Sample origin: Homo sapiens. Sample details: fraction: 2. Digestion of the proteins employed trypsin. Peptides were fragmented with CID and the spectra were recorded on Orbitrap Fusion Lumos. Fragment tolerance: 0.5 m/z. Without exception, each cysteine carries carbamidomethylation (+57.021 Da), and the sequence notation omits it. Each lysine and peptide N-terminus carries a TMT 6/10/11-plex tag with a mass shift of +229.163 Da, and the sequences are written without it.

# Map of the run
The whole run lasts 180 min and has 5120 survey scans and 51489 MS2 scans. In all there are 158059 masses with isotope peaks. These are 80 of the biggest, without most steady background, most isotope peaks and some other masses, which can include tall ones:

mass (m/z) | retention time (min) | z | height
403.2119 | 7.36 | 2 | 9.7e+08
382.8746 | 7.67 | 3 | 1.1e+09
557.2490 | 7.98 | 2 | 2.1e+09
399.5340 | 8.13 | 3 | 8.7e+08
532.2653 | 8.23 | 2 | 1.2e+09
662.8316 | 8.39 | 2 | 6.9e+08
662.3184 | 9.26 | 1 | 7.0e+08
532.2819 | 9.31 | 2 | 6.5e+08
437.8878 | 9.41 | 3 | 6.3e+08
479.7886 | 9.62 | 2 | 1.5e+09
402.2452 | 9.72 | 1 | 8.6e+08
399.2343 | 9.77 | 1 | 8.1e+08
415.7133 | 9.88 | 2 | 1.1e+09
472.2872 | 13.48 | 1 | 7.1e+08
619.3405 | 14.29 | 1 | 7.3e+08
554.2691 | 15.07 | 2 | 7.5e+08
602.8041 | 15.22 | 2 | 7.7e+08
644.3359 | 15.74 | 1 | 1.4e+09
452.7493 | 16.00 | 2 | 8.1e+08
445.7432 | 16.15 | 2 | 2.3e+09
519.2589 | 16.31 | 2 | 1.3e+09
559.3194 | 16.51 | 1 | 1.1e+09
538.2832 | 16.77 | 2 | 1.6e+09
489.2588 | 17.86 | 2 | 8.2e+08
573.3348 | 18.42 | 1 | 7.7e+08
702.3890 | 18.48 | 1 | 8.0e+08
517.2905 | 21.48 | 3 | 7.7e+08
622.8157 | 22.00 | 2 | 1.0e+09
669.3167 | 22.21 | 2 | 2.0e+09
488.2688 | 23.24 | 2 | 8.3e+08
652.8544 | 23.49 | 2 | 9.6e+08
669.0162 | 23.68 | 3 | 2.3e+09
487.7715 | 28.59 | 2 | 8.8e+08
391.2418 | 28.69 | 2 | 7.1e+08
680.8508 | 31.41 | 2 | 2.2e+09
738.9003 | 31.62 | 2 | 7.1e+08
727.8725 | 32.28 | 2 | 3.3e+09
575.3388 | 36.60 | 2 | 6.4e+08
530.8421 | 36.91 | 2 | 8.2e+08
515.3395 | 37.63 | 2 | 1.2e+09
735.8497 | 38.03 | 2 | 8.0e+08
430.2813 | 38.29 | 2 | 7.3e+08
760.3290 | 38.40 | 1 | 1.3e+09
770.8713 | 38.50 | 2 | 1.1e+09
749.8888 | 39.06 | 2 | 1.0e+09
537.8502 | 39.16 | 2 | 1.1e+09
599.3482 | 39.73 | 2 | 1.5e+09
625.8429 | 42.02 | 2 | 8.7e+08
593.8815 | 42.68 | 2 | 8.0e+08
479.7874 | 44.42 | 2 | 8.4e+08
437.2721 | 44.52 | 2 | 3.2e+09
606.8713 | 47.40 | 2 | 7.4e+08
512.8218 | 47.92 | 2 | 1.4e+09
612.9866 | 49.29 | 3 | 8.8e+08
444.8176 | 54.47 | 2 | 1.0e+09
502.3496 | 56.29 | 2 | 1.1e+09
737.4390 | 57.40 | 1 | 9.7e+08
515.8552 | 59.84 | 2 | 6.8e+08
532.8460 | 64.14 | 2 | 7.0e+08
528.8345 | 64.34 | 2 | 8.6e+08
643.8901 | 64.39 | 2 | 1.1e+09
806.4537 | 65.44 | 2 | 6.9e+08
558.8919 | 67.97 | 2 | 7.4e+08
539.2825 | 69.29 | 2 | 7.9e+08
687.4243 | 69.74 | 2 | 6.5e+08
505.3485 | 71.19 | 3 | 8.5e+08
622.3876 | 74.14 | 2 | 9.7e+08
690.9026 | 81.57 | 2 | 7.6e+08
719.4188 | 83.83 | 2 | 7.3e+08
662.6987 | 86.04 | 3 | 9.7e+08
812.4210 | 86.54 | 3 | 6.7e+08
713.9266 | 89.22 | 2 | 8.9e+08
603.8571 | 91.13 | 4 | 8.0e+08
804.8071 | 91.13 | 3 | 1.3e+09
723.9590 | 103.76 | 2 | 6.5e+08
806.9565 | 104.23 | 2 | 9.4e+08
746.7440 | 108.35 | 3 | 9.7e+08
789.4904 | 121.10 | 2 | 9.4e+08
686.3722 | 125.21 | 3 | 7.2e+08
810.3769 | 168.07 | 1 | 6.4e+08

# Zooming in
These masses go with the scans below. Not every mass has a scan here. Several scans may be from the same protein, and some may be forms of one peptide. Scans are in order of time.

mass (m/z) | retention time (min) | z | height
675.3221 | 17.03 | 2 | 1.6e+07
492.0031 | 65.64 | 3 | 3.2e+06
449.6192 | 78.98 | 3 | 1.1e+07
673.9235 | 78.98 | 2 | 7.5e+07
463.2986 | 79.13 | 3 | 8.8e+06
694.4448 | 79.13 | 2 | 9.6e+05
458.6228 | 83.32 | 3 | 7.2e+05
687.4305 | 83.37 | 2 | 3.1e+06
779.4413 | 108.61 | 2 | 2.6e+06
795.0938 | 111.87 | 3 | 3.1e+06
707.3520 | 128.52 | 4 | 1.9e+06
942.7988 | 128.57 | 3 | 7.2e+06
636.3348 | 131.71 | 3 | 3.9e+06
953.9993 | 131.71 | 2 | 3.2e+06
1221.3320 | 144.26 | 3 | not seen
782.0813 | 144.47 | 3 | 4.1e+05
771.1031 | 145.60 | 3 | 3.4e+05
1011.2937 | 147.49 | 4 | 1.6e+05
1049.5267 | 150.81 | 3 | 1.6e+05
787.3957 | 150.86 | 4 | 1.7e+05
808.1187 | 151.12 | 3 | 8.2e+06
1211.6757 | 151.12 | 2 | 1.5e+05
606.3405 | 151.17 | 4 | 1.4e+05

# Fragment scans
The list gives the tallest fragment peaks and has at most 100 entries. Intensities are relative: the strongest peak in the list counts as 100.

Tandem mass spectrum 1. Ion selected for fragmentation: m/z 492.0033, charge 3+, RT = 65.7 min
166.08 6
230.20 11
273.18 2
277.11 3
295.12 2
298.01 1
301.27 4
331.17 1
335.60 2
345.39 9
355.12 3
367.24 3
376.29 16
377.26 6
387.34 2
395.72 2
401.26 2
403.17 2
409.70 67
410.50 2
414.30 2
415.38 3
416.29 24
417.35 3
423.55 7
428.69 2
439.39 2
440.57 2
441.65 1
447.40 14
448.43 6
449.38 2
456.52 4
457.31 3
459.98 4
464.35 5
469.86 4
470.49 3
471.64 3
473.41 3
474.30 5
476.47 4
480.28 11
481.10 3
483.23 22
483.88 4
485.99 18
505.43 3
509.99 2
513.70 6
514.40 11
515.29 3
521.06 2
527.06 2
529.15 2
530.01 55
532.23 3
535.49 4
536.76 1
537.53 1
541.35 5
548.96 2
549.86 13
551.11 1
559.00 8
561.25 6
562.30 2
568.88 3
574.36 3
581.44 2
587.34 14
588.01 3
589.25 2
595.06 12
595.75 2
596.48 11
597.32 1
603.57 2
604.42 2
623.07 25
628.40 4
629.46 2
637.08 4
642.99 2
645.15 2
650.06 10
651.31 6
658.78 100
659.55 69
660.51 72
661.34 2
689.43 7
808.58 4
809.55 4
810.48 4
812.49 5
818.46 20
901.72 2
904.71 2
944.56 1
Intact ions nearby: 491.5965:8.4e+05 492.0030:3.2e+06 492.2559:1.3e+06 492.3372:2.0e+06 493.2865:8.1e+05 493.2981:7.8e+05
Potential peptides: not identified

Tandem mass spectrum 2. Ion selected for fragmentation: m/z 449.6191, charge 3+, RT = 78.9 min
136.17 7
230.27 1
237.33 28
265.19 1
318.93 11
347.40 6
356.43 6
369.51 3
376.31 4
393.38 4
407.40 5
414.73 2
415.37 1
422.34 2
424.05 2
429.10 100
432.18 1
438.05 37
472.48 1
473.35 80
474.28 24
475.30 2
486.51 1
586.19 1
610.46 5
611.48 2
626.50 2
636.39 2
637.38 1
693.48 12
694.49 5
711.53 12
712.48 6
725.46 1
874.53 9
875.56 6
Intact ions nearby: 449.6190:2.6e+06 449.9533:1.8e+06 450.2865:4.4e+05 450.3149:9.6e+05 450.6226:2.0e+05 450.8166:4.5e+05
Potential peptides:
* IPAVTYPK, probability 0.98
Marked peaks:
b6-H2O 2+	429.10
y2	473.35
b6 2+	438.05
y2 2+	237.33
y2 13C	474.28
b5-H2O	693.48
b5	711.53
y3 2+	318.93
b6	874.53
imm(Y)	136.17
b6 13C	875.56
b5-H2O 2+	347.40
b5 2+	356.43
b5 13C	712.48
b5-H2O 13C	694.49
b4	610.46
y1	376.31
y4 2+	369.51
y3	636.39
b4 13C	611.48
y3 13C	637.38

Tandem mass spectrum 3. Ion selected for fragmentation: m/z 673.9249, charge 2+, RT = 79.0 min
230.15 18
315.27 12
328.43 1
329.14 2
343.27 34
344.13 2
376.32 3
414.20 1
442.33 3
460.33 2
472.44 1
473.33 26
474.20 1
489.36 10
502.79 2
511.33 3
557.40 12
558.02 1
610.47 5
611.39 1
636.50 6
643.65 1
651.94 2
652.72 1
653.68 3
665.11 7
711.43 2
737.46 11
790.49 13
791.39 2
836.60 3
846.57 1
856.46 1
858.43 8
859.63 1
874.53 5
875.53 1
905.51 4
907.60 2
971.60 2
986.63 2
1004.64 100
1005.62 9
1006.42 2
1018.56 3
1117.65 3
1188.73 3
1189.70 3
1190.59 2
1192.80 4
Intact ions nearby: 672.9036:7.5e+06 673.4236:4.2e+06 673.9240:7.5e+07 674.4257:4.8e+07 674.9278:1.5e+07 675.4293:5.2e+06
Same neutral mass as scan 2, in a different charge state and at about the same time. Shared peaks include scan 2's b4, b5, b6, y1, y2 and y3.
Potential peptides:
* IPAVTYPK, probability 0.99
Marked peaks:
y7	1004.64
b1	343.27
y2	473.33
a1	315.27
y4	737.46
y7 13C	1005.62
precursor-H2O 2+	665.11
y3	636.50
b4	610.47
b6	874.53
y1	376.32
y5	836.60
b3	511.33
b5	711.43
y6	907.60
y7-H2O	986.63
b7	971.60
b4 13C	611.39
b6 13C	875.53
y2 13C	474.20

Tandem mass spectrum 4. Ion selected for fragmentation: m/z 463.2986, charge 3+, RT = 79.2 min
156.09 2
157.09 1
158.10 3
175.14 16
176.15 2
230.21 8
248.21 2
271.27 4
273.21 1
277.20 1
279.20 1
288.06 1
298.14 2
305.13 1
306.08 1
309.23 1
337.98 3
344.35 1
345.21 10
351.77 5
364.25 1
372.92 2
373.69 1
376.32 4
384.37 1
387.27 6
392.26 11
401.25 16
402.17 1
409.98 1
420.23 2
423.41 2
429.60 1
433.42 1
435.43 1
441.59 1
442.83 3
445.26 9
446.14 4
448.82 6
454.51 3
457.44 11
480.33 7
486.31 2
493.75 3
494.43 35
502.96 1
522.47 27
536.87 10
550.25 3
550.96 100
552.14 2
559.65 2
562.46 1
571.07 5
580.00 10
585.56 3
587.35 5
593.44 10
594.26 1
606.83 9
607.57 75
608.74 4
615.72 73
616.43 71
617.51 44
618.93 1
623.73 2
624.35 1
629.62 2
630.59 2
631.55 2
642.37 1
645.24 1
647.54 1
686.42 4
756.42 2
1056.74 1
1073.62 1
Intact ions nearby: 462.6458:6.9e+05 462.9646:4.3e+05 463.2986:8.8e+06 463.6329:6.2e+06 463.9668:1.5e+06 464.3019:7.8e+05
Potential peptides:
* DKVWLLR, probability 0.99
Marked peaks:
b5 2+	550.96
b6 2+	607.57
b4 2+	494.43
y6 2+	522.47
y1	175.14
y3	401.25
precursor-H2O 3+	457.44
b3-H2O 2+	392.26
b1	345.21
y4	587.35
b2 2+	351.77
y2-NH3	271.27
y5	686.42
y1-NH3	158.10
y3 13C	402.17

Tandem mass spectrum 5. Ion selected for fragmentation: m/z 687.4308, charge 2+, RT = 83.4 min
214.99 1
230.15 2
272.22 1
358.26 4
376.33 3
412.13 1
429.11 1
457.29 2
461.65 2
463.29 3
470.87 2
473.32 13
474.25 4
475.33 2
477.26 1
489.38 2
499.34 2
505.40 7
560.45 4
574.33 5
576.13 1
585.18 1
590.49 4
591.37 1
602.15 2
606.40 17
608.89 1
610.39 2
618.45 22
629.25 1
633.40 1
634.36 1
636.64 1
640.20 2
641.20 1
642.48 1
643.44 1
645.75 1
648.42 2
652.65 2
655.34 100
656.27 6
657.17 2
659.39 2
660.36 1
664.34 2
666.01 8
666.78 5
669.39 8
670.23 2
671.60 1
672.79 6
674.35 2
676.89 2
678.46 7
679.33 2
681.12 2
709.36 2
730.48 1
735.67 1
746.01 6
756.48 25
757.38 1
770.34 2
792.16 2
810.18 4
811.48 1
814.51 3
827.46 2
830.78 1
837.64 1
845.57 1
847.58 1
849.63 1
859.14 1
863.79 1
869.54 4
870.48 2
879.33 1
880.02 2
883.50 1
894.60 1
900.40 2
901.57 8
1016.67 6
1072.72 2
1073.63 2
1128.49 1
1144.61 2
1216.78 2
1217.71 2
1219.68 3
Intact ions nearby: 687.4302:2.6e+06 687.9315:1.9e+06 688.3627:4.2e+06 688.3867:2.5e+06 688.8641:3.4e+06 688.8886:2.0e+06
Potential peptides:
* QFLPVSPK, probability 0.99
Marked peaks:
y5	756.48
b3	618.45
y2	473.32
b6	901.57
precursor-H2O 2+	678.46
b2	505.40
y7	1016.67
a3	590.49
y6	869.54
y3	560.45
y2 13C	474.25
b5	814.51
y1	376.33
y6 13C	870.48
y5 13C	757.38

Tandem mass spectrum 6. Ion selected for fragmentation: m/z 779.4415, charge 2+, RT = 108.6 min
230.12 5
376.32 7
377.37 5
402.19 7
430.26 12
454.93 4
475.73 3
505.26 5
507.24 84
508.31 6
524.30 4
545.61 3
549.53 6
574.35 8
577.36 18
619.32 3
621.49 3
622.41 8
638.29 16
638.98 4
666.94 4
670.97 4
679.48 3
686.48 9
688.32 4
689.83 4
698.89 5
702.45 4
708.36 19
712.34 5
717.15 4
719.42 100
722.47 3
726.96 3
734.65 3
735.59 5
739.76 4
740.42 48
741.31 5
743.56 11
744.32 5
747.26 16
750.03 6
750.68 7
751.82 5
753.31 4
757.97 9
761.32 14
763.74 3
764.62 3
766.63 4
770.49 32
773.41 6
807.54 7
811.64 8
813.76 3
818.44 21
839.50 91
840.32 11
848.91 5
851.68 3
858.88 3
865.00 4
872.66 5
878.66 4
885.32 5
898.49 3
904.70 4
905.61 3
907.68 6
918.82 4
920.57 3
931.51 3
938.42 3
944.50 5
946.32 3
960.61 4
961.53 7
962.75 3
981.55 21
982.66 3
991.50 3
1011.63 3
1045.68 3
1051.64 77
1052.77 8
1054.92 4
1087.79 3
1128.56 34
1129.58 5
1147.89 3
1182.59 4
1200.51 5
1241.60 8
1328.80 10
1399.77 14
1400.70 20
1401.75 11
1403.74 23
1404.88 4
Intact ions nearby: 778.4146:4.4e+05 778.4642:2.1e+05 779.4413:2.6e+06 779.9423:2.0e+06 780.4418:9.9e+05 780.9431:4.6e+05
Potential peptides:
* SIFYVPDMK, probability 0.99
Marked peaks:
y4	719.42
b5	839.50
y2	507.24
b7	1051.64
b4	740.42
y7	1128.56
precursor-H2O 2+	770.49
y6	981.55
y5	818.44
b3	577.36
b2	430.26
b5 13C	840.32
y8	1241.60
b7 13C	1052.77
y3	622.41
y1	376.32
y2 13C	508.31
b4 13C	741.31
y7 13C	1129.58
b8	1182.59
y4-NH3	702.45
b4-H2O	722.47
y6 13C	982.66

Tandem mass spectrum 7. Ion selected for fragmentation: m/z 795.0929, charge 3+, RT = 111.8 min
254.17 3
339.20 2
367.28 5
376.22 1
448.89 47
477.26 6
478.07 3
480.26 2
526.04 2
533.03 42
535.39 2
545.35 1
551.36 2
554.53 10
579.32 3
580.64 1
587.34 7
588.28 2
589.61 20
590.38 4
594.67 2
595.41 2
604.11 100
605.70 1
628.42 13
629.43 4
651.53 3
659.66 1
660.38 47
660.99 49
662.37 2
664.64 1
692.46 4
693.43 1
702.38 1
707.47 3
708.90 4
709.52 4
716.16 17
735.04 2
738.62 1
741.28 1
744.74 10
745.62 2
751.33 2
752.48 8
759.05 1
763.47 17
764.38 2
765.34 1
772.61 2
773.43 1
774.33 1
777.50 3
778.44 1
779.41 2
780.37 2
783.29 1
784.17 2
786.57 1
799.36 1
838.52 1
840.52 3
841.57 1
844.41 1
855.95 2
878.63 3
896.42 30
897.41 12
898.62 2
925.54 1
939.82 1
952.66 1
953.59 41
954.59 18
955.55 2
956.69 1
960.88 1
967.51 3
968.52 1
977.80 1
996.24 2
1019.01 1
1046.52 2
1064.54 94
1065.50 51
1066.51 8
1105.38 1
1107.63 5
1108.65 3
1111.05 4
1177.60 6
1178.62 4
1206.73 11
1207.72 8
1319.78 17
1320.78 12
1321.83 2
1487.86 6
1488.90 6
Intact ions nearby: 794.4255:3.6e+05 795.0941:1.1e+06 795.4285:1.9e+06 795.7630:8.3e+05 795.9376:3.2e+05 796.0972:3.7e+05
Potential peptides:
* TPTVPDLPGVLPAPPDGPEER, probability 0.99
Marked peaks:
b10 2+	604.11
y10	1064.54
y10 13C	1065.50
b11 2+	660.38
y8 2+	448.89
y10 2+	533.03
b7	953.59
y8	896.42
y11 2+	589.61
b7 13C	954.59
y14 2+	716.16
b11	1319.78
y15-H2O 2+	763.47
b4	628.42
y8 13C	897.41
b11 13C	1320.78
b10	1206.73
b9 2+	554.53
b13 2+	744.74
b10 13C	1207.72
y5	587.34
y11	1177.60
b13	1487.86
b13 13C	1488.90
b9	1107.63
y11 13C	1178.62
b4 13C	629.43
b12 2+	708.90
y17 2+	878.63
b6	840.52
b11-H2O 2+	651.53
b9 13C	1108.65
y9	967.51
y5 13C	588.28
y9 13C	968.52
b6 13C	841.57

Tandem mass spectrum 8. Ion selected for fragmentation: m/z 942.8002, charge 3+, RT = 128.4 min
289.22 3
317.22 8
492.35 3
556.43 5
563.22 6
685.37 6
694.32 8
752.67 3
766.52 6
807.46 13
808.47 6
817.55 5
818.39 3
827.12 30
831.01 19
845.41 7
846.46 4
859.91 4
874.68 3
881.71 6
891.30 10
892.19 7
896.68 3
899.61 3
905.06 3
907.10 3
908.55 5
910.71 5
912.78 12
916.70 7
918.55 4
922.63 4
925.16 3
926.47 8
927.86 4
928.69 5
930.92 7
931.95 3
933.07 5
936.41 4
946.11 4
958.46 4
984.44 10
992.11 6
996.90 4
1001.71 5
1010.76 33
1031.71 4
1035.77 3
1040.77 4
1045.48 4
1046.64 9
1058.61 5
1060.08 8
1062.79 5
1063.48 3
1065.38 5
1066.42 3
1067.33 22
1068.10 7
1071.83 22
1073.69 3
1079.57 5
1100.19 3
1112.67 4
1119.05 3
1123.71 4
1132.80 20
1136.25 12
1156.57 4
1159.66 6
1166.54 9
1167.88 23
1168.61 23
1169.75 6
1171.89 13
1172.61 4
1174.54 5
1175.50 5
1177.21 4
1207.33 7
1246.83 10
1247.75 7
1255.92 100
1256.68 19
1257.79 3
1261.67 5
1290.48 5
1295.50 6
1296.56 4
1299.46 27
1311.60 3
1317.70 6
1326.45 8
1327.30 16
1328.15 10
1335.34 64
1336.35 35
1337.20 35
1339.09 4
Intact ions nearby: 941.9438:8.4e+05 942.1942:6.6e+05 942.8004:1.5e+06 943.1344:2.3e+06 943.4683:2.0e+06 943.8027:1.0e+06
Potential peptides:
* SPAAECLSEKETEELMAWMR, probability 0.99
Marked peaks:
y19 2+	1255.92
b14 2+	1010.76
y11 2+	827.12
b17 2+	1167.88
y15 2+	1071.83
b15 2+	1067.33
b16 2+	1132.80
b11 2+	831.01
y17 2+	1171.89
y6	807.46
y16 2+	1136.25
y12 2+	891.30
y19-H2O 2+	1246.83
y9	1166.54
b1	317.22
y5	694.32
b6	845.41
y4	563.22
b5	685.37
y10	1295.50
y6 13C	808.47
b4	556.43
b9	1174.54
y8	1065.38
y7	936.41
b8	1045.48
b7	958.46
b6 13C	846.46
y10 13C	1296.56
b9-H2O	1156.57
y8 13C	1066.42
y3	492.35

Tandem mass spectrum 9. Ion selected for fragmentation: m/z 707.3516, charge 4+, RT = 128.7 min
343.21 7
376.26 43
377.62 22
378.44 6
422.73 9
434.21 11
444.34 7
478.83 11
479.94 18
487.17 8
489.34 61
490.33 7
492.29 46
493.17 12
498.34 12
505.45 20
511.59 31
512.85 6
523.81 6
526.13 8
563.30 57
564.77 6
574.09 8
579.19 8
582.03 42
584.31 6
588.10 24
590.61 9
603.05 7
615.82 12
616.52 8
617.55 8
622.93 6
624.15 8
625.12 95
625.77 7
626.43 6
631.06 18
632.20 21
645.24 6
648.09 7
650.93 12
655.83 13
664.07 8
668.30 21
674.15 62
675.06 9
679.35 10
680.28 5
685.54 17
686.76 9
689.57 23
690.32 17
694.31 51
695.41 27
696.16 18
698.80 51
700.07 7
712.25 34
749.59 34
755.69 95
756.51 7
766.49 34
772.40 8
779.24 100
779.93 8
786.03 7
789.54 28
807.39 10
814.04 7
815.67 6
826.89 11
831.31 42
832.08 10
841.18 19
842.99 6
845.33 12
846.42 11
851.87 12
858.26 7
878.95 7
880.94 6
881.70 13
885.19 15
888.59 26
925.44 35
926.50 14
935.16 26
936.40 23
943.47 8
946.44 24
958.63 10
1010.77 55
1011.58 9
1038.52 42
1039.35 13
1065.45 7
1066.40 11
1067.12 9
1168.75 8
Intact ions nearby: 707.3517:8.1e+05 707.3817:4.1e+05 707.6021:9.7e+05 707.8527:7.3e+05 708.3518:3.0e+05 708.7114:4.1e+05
Same neutral mass as scan 8, in a different charge state and at about the same time. Recurring here: scan 8's b14 2+, b15 2+, y3, y4, y5, y6, y8 and y11 2+.
Potential peptides:
* SPAAECLSEKETEELMAWMR, probability 0.99
Marked peaks:
y4	563.30
b14 2+	1010.77
y5	694.31
y3	492.29
b11 2+	831.31
b10 2+	766.49
y5 13C	695.41
y13 2+	935.16
b5	685.54
b12 2+	881.70
y3 13C	493.17
b6	845.33
y11 2+	826.89
b7	958.63
y6	807.39
b15 2+	1067.12
y8	1065.45

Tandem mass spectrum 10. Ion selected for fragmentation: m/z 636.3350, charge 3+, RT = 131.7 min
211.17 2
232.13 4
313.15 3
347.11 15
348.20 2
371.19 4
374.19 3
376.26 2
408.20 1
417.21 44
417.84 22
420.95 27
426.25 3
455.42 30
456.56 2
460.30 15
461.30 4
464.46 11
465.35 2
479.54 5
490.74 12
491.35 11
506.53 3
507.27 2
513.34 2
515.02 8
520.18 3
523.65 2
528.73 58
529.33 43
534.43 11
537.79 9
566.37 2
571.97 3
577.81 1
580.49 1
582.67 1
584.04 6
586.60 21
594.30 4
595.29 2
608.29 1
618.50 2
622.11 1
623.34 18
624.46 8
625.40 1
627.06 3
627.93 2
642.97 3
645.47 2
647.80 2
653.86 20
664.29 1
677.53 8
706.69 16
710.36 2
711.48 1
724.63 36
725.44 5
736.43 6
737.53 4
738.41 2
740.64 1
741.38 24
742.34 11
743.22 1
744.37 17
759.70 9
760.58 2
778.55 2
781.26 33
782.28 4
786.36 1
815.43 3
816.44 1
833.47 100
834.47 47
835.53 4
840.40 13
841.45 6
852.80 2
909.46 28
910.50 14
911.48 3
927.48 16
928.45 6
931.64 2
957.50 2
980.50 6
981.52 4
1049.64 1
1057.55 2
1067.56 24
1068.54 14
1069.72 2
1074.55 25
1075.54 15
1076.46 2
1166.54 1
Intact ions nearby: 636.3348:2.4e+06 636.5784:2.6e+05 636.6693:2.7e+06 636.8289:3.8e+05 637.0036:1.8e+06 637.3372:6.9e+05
Potential peptides:
* YSNFVSFPLYLN[Deamidated]GR, probability 0.98
Marked peaks:
y7	833.47
b7-H2O 2+	528.73
y7 13C	834.47
y7 2+	417.21
b10 2+	724.63
b11 2+	781.26
b6-H2O	909.46
b5 2+	420.95
b7	1074.55
b4	741.38
y9	1067.56
b8 2+	586.60
y5	623.34
b6	927.48
y4	460.30
y3	347.11
b7 13C	1075.54
y9 13C	1068.54
b5	840.40
y8 2+	490.74
y9 2+	534.43
b4 13C	742.34
b6 2+	464.46
b7 2+	537.79
y5 13C	624.46
y10 2+	584.04
y6	736.43
b5 13C	841.45
y8	980.50
b6 13C	928.45
y8 13C	981.52
b3	594.30
y2	232.13
y4 13C	461.30
y6 13C	737.53
b9 2+	642.97
b3 13C	595.29

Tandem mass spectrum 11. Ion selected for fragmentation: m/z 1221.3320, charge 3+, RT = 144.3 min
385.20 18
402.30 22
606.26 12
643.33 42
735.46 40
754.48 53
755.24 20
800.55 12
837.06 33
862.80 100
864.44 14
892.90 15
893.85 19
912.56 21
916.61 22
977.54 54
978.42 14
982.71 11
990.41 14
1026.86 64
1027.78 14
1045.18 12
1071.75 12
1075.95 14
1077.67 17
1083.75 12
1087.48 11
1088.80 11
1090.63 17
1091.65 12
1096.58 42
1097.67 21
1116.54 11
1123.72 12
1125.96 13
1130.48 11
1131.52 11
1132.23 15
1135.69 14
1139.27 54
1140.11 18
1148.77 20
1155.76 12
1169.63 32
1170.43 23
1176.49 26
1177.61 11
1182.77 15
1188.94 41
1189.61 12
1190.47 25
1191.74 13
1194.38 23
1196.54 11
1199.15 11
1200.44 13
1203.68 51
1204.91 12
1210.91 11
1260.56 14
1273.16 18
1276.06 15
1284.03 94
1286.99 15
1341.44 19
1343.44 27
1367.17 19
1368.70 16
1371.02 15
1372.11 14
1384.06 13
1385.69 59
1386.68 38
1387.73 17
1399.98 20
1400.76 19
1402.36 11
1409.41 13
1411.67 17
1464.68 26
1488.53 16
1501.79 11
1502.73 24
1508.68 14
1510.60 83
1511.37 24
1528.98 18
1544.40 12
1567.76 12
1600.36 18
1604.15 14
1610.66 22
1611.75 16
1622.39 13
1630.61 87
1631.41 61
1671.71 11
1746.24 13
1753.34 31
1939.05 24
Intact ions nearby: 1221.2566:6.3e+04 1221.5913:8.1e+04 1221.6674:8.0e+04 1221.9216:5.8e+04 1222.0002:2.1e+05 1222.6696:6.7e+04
Potential peptides:
* GDIQPQLDSALQDVNDKYLLLEETEK, probability 0.99
Marked peaks:
y10 2+	862.80
y18 2+	1284.03
y24 2+	1630.61
y22 2+	1510.60
y13 2+	1026.86
y6	977.54
y8	1203.68
b4	643.33
b8	1096.58
y4	735.46
b20 2+	1343.44
b16	1939.05
b2	402.30
b8 13C	1097.67
b15 2+	912.56
b17 2+	1148.77
b21 2+	1399.98
y19 2+	1341.44
b23 2+	1528.98
y7	1090.63
b19 2+	1286.99
y5	864.44
y6 13C	978.42
y3	606.26
y7 13C	1091.65

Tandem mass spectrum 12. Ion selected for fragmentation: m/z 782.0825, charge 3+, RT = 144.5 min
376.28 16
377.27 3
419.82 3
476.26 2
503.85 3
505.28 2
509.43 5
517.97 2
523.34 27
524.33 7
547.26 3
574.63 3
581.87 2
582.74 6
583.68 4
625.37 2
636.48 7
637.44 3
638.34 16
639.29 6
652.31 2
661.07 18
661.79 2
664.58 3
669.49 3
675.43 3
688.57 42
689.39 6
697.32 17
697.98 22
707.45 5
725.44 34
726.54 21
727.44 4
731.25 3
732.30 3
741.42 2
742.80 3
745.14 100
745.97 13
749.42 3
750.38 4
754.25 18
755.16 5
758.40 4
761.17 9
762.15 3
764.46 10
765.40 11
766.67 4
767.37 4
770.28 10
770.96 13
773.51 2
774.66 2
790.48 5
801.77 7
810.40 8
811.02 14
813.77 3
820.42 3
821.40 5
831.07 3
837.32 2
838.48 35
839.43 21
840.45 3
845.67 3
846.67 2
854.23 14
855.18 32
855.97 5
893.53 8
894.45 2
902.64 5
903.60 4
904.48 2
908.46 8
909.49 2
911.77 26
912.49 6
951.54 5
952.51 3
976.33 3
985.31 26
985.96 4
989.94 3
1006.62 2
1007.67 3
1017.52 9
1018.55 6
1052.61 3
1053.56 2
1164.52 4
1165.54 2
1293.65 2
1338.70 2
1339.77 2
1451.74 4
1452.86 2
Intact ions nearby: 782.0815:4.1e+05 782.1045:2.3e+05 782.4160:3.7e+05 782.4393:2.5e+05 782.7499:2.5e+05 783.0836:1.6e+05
Potential peptides:
* ECSALGGLFQTIISDM[Oxidation]K, probability 0.99
Marked peaks:
b12-H2O 2+	745.14
b11-H2O 2+	688.57
y5	838.48
y4	725.44
y2	523.34
b16 2+ or y16-NH3 2+	985.31
b15 2+	911.77
y4 13C	726.54
y5 13C	839.43
b12 2+	754.25
b11 2+	697.32
y1	376.28
y3	638.34
b14 2+	854.23
b8	1017.52
b13 2+	810.40
y2 13C	524.33
b8 13C	1018.55
y3 13C	639.29
y5-NH3	821.40
b5	790.48
y6	951.54
b9	1164.52
y1 13C	377.27
y6 13C	952.51
y7	1052.61
y5-H2O	820.42
y11 2+	749.42
y7 13C	1053.56
b9 13C	1165.54
y2-H2O	505.28

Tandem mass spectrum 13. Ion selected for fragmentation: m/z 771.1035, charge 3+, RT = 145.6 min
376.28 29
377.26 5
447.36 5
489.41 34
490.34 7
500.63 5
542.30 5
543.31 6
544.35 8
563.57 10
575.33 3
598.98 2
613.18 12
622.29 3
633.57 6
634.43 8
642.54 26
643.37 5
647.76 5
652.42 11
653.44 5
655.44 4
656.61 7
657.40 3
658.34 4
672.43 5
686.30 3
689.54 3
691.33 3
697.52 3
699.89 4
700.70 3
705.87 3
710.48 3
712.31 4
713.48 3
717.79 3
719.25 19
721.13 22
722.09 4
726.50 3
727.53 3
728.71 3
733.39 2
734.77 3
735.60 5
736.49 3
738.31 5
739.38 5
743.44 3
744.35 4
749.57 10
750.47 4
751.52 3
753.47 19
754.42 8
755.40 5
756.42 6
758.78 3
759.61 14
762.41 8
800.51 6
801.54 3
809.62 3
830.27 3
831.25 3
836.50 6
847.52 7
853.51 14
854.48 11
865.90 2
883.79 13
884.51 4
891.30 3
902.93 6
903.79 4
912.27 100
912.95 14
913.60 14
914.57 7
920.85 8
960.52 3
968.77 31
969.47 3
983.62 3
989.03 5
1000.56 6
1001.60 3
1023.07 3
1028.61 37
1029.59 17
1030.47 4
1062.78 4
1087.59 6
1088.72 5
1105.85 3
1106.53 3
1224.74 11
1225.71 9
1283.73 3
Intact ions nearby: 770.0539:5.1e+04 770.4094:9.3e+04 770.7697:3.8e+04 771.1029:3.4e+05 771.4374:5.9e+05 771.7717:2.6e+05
Potential peptides:
* SIIEQLDPVSFSNYLK, probability 0.99
Marked peaks:
b14 2+	912.27
b7	1028.61
y2	489.41
b15 2+	968.77
y1	376.28
y9 2+	642.54
b11-H2O 2+	721.13
b7 13C	1029.59
y5	853.51
b6	913.60
b9 2+	613.18
b9	1224.74
y3	652.42
b8 2+	563.57
b9 13C	1225.71
y2 13C	490.34
b6 13C	914.57
y6	1000.56
y7	1087.59
y11 2+	756.42
b3	543.31
y5-NH3	836.50
b5	800.51
y3 13C	653.44
y7 13C	1088.72
b4	672.43
y1 13C	377.26
y10 2+	699.89
b5 13C	801.54
y6 13C	1001.60
y9	1283.73

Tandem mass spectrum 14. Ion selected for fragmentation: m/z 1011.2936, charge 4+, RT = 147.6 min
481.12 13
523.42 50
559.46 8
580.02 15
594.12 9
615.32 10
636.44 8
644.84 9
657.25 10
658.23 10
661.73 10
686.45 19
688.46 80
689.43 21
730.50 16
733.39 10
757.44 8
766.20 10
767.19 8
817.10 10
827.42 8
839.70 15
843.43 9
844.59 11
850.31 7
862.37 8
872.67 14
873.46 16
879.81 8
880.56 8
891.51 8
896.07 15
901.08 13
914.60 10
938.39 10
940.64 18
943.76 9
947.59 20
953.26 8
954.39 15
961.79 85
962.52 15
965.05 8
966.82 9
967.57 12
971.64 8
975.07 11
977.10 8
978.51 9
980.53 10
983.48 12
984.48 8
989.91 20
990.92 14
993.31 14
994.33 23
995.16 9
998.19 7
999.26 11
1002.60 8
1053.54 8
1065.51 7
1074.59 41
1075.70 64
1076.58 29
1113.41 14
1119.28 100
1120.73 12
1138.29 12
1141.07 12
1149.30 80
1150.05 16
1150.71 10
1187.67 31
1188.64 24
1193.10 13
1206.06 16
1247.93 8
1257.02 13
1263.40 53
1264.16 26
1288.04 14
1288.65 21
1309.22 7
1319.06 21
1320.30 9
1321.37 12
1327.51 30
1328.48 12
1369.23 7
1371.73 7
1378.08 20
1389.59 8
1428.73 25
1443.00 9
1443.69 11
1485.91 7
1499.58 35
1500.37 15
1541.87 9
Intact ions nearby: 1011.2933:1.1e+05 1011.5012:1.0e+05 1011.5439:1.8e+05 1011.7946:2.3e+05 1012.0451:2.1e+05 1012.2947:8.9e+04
Potential peptides:
* SSSQQDVILTTQDIFEDDIFATEAIKPSQK, probability 0.99
Marked peaks:
y4	688.46
y16 2+	1149.30
y15 2+	1075.70
y18 2+	1263.40
y5 2+	523.42
b8	1074.59
b25 2+	1499.58
b9	1187.67
y19 2+	1327.51
y21 2+	1428.73
b9 13C	1188.64
b10	1288.65
y4 13C	689.43
y12 2+	896.07
y6 2+	580.02
y11 2+	839.70
b6	862.37
b11-H2O	1371.73

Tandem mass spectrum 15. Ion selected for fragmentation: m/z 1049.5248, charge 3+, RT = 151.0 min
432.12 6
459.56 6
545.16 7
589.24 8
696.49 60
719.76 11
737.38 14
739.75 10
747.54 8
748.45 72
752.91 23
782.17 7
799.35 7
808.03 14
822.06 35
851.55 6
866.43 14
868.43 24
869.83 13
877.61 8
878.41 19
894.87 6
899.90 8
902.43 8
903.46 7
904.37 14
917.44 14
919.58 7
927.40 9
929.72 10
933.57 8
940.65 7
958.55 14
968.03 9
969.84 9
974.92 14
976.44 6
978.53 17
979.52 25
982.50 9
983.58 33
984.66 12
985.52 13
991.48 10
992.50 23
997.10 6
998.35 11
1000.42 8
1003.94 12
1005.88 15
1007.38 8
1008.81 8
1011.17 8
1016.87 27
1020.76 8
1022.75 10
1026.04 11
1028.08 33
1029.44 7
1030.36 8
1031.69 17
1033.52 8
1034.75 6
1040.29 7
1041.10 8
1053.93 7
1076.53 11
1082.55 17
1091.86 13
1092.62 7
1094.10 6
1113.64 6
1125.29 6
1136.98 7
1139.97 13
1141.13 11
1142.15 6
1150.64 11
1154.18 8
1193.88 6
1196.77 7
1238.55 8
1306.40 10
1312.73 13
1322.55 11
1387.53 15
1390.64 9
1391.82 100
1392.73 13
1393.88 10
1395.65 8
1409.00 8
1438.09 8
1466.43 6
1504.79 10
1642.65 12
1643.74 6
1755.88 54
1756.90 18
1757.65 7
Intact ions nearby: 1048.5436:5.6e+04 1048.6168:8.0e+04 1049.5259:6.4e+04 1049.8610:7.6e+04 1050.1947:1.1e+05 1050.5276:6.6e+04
Potential peptides:
* VFQTYDPEDNGFIPDSLLEDVM[Oxidation]K, probability 0.90
Marked peaks:
y10	1391.82
b11 2+	748.45
y10 2+	696.49
b13	1755.88
b12 2+	822.06
b16 2+	1028.08
b6	983.58
y6	979.52
b5	868.43
y11 2+	752.91
b13 2+	878.41
b13 13C	1756.90
y17 2+	1082.55
y4	737.38
y5	866.43
y10 13C	1392.73
b21 2+	1312.73
y18 2+	1139.97
b12	1642.65
y11	1504.79
y15 2+	969.84
b14 2+	927.40
b12 13C	1643.74

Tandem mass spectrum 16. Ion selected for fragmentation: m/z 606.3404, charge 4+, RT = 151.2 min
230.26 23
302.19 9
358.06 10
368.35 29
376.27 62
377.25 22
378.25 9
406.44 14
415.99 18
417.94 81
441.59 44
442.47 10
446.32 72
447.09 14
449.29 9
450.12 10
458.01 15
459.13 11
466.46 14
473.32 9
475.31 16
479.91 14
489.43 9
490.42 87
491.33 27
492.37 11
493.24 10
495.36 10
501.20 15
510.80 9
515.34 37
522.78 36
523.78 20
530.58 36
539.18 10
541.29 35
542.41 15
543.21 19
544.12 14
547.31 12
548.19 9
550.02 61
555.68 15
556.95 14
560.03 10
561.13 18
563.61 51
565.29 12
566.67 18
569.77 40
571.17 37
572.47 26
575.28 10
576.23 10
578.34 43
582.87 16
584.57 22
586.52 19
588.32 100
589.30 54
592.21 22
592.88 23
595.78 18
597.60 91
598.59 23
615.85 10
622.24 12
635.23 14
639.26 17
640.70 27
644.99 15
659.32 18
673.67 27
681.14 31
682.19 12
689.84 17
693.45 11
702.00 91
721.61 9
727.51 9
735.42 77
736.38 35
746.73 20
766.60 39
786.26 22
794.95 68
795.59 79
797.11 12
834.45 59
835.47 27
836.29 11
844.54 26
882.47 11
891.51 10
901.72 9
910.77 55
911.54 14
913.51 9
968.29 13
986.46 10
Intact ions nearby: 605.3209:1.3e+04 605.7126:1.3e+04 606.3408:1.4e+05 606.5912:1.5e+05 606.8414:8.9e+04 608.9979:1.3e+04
Potential peptides:
* NMFLVGEGDSVITQVLNK, probability 0.99
Marked peaks:
y11 2+	702.00
y2	490.42
b4	735.42
y13 2+	794.95
y1	376.27
b5	834.45
b15 2+	910.77
y12 2+	766.60
y7 2+	522.78
b4 13C	736.38
b5 13C	835.47
y2 13C	491.33
y10 2+	673.67
y14 2+	844.54
y1 13C	377.25
b11 2+	689.84
b2	475.31
b3	622.24
b13 2+	797.11
b6	891.51
y9 2+	615.85
y2-NH3	473.32

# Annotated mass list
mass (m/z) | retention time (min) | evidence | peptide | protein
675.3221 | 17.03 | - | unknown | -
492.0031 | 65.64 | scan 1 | unknown | -
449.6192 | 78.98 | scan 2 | IPAVTYPK | TRMT10C
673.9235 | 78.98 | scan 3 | IPAVTYPK | TRMT10C
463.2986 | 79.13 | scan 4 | DKVWLLR | SULF2
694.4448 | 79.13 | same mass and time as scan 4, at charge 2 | DKVWLLR | SULF2
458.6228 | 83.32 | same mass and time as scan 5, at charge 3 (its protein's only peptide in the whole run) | QFLPVSPK | METTL17 (rests on one peptide)
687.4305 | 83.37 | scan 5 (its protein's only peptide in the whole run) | QFLPVSPK | METTL17 (rests on one peptide)
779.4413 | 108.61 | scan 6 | SIFYVPDMK | TRAP1
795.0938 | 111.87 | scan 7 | TPTVPDLPGVLPAPPDGPEER | MTSS1
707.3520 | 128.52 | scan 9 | SPAAECLSEKETEELMAWMR | TRAP1
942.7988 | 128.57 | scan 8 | SPAAECLSEKETEELMAWMR | TRAP1
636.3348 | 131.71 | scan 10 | YSNFVSFPLYLN[Deamidated]GR | TRAP1
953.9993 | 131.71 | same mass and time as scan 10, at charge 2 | YSNFVSFPLYLN[Deamidated]GR | TRAP1
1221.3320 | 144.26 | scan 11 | GDIQPQLDSALQDVNDKYLLLEETEK | MTSS1
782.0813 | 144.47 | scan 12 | ECSALGGLFQTIISDM[Oxidation]K | MTSS1
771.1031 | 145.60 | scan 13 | SIIEQLDPVSFSNYLK | MEMO1
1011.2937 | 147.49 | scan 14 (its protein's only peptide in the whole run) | SSSQQDVILTTQDIFEDDIFATEAIKPSQK | WASHC2C (rests on one peptide)
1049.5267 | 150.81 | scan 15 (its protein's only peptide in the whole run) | VFQTYDPEDNGFIPDSLLEDVM[Oxidation]K | MINDY3 (rests on one peptide)
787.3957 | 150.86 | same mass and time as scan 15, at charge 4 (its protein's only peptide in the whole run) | VFQTYDPEDNGFIPDSLLEDVM[Oxidation]K | MINDY3 (rests on one peptide)
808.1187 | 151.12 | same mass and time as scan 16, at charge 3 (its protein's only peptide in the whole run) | NMFLVGEGDSVITQVLNK | PSIP1 (rests on one peptide)
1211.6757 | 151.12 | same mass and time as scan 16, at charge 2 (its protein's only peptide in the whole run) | NMFLVGEGDSVITQVLNK | PSIP1 (rests on one peptide)
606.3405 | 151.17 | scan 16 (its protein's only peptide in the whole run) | NMFLVGEGDSVITQVLNK | PSIP1 (rests on one peptide)

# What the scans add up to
- Scans 6, 8, 9 and 10: 3 peptides of Heat shock protein 75 kDa, mitochondrial (TRAP1, Q12931). These scans cover residues 277-290, 341-349 and 568-587 of its 704 residues.
- Scans 7, 11 and 12: 3 peptides of Protein MTSS 1 (MTSS1, O43312). These scans cover residues 8-24, 156-181 and 620-640 of its 755 residues.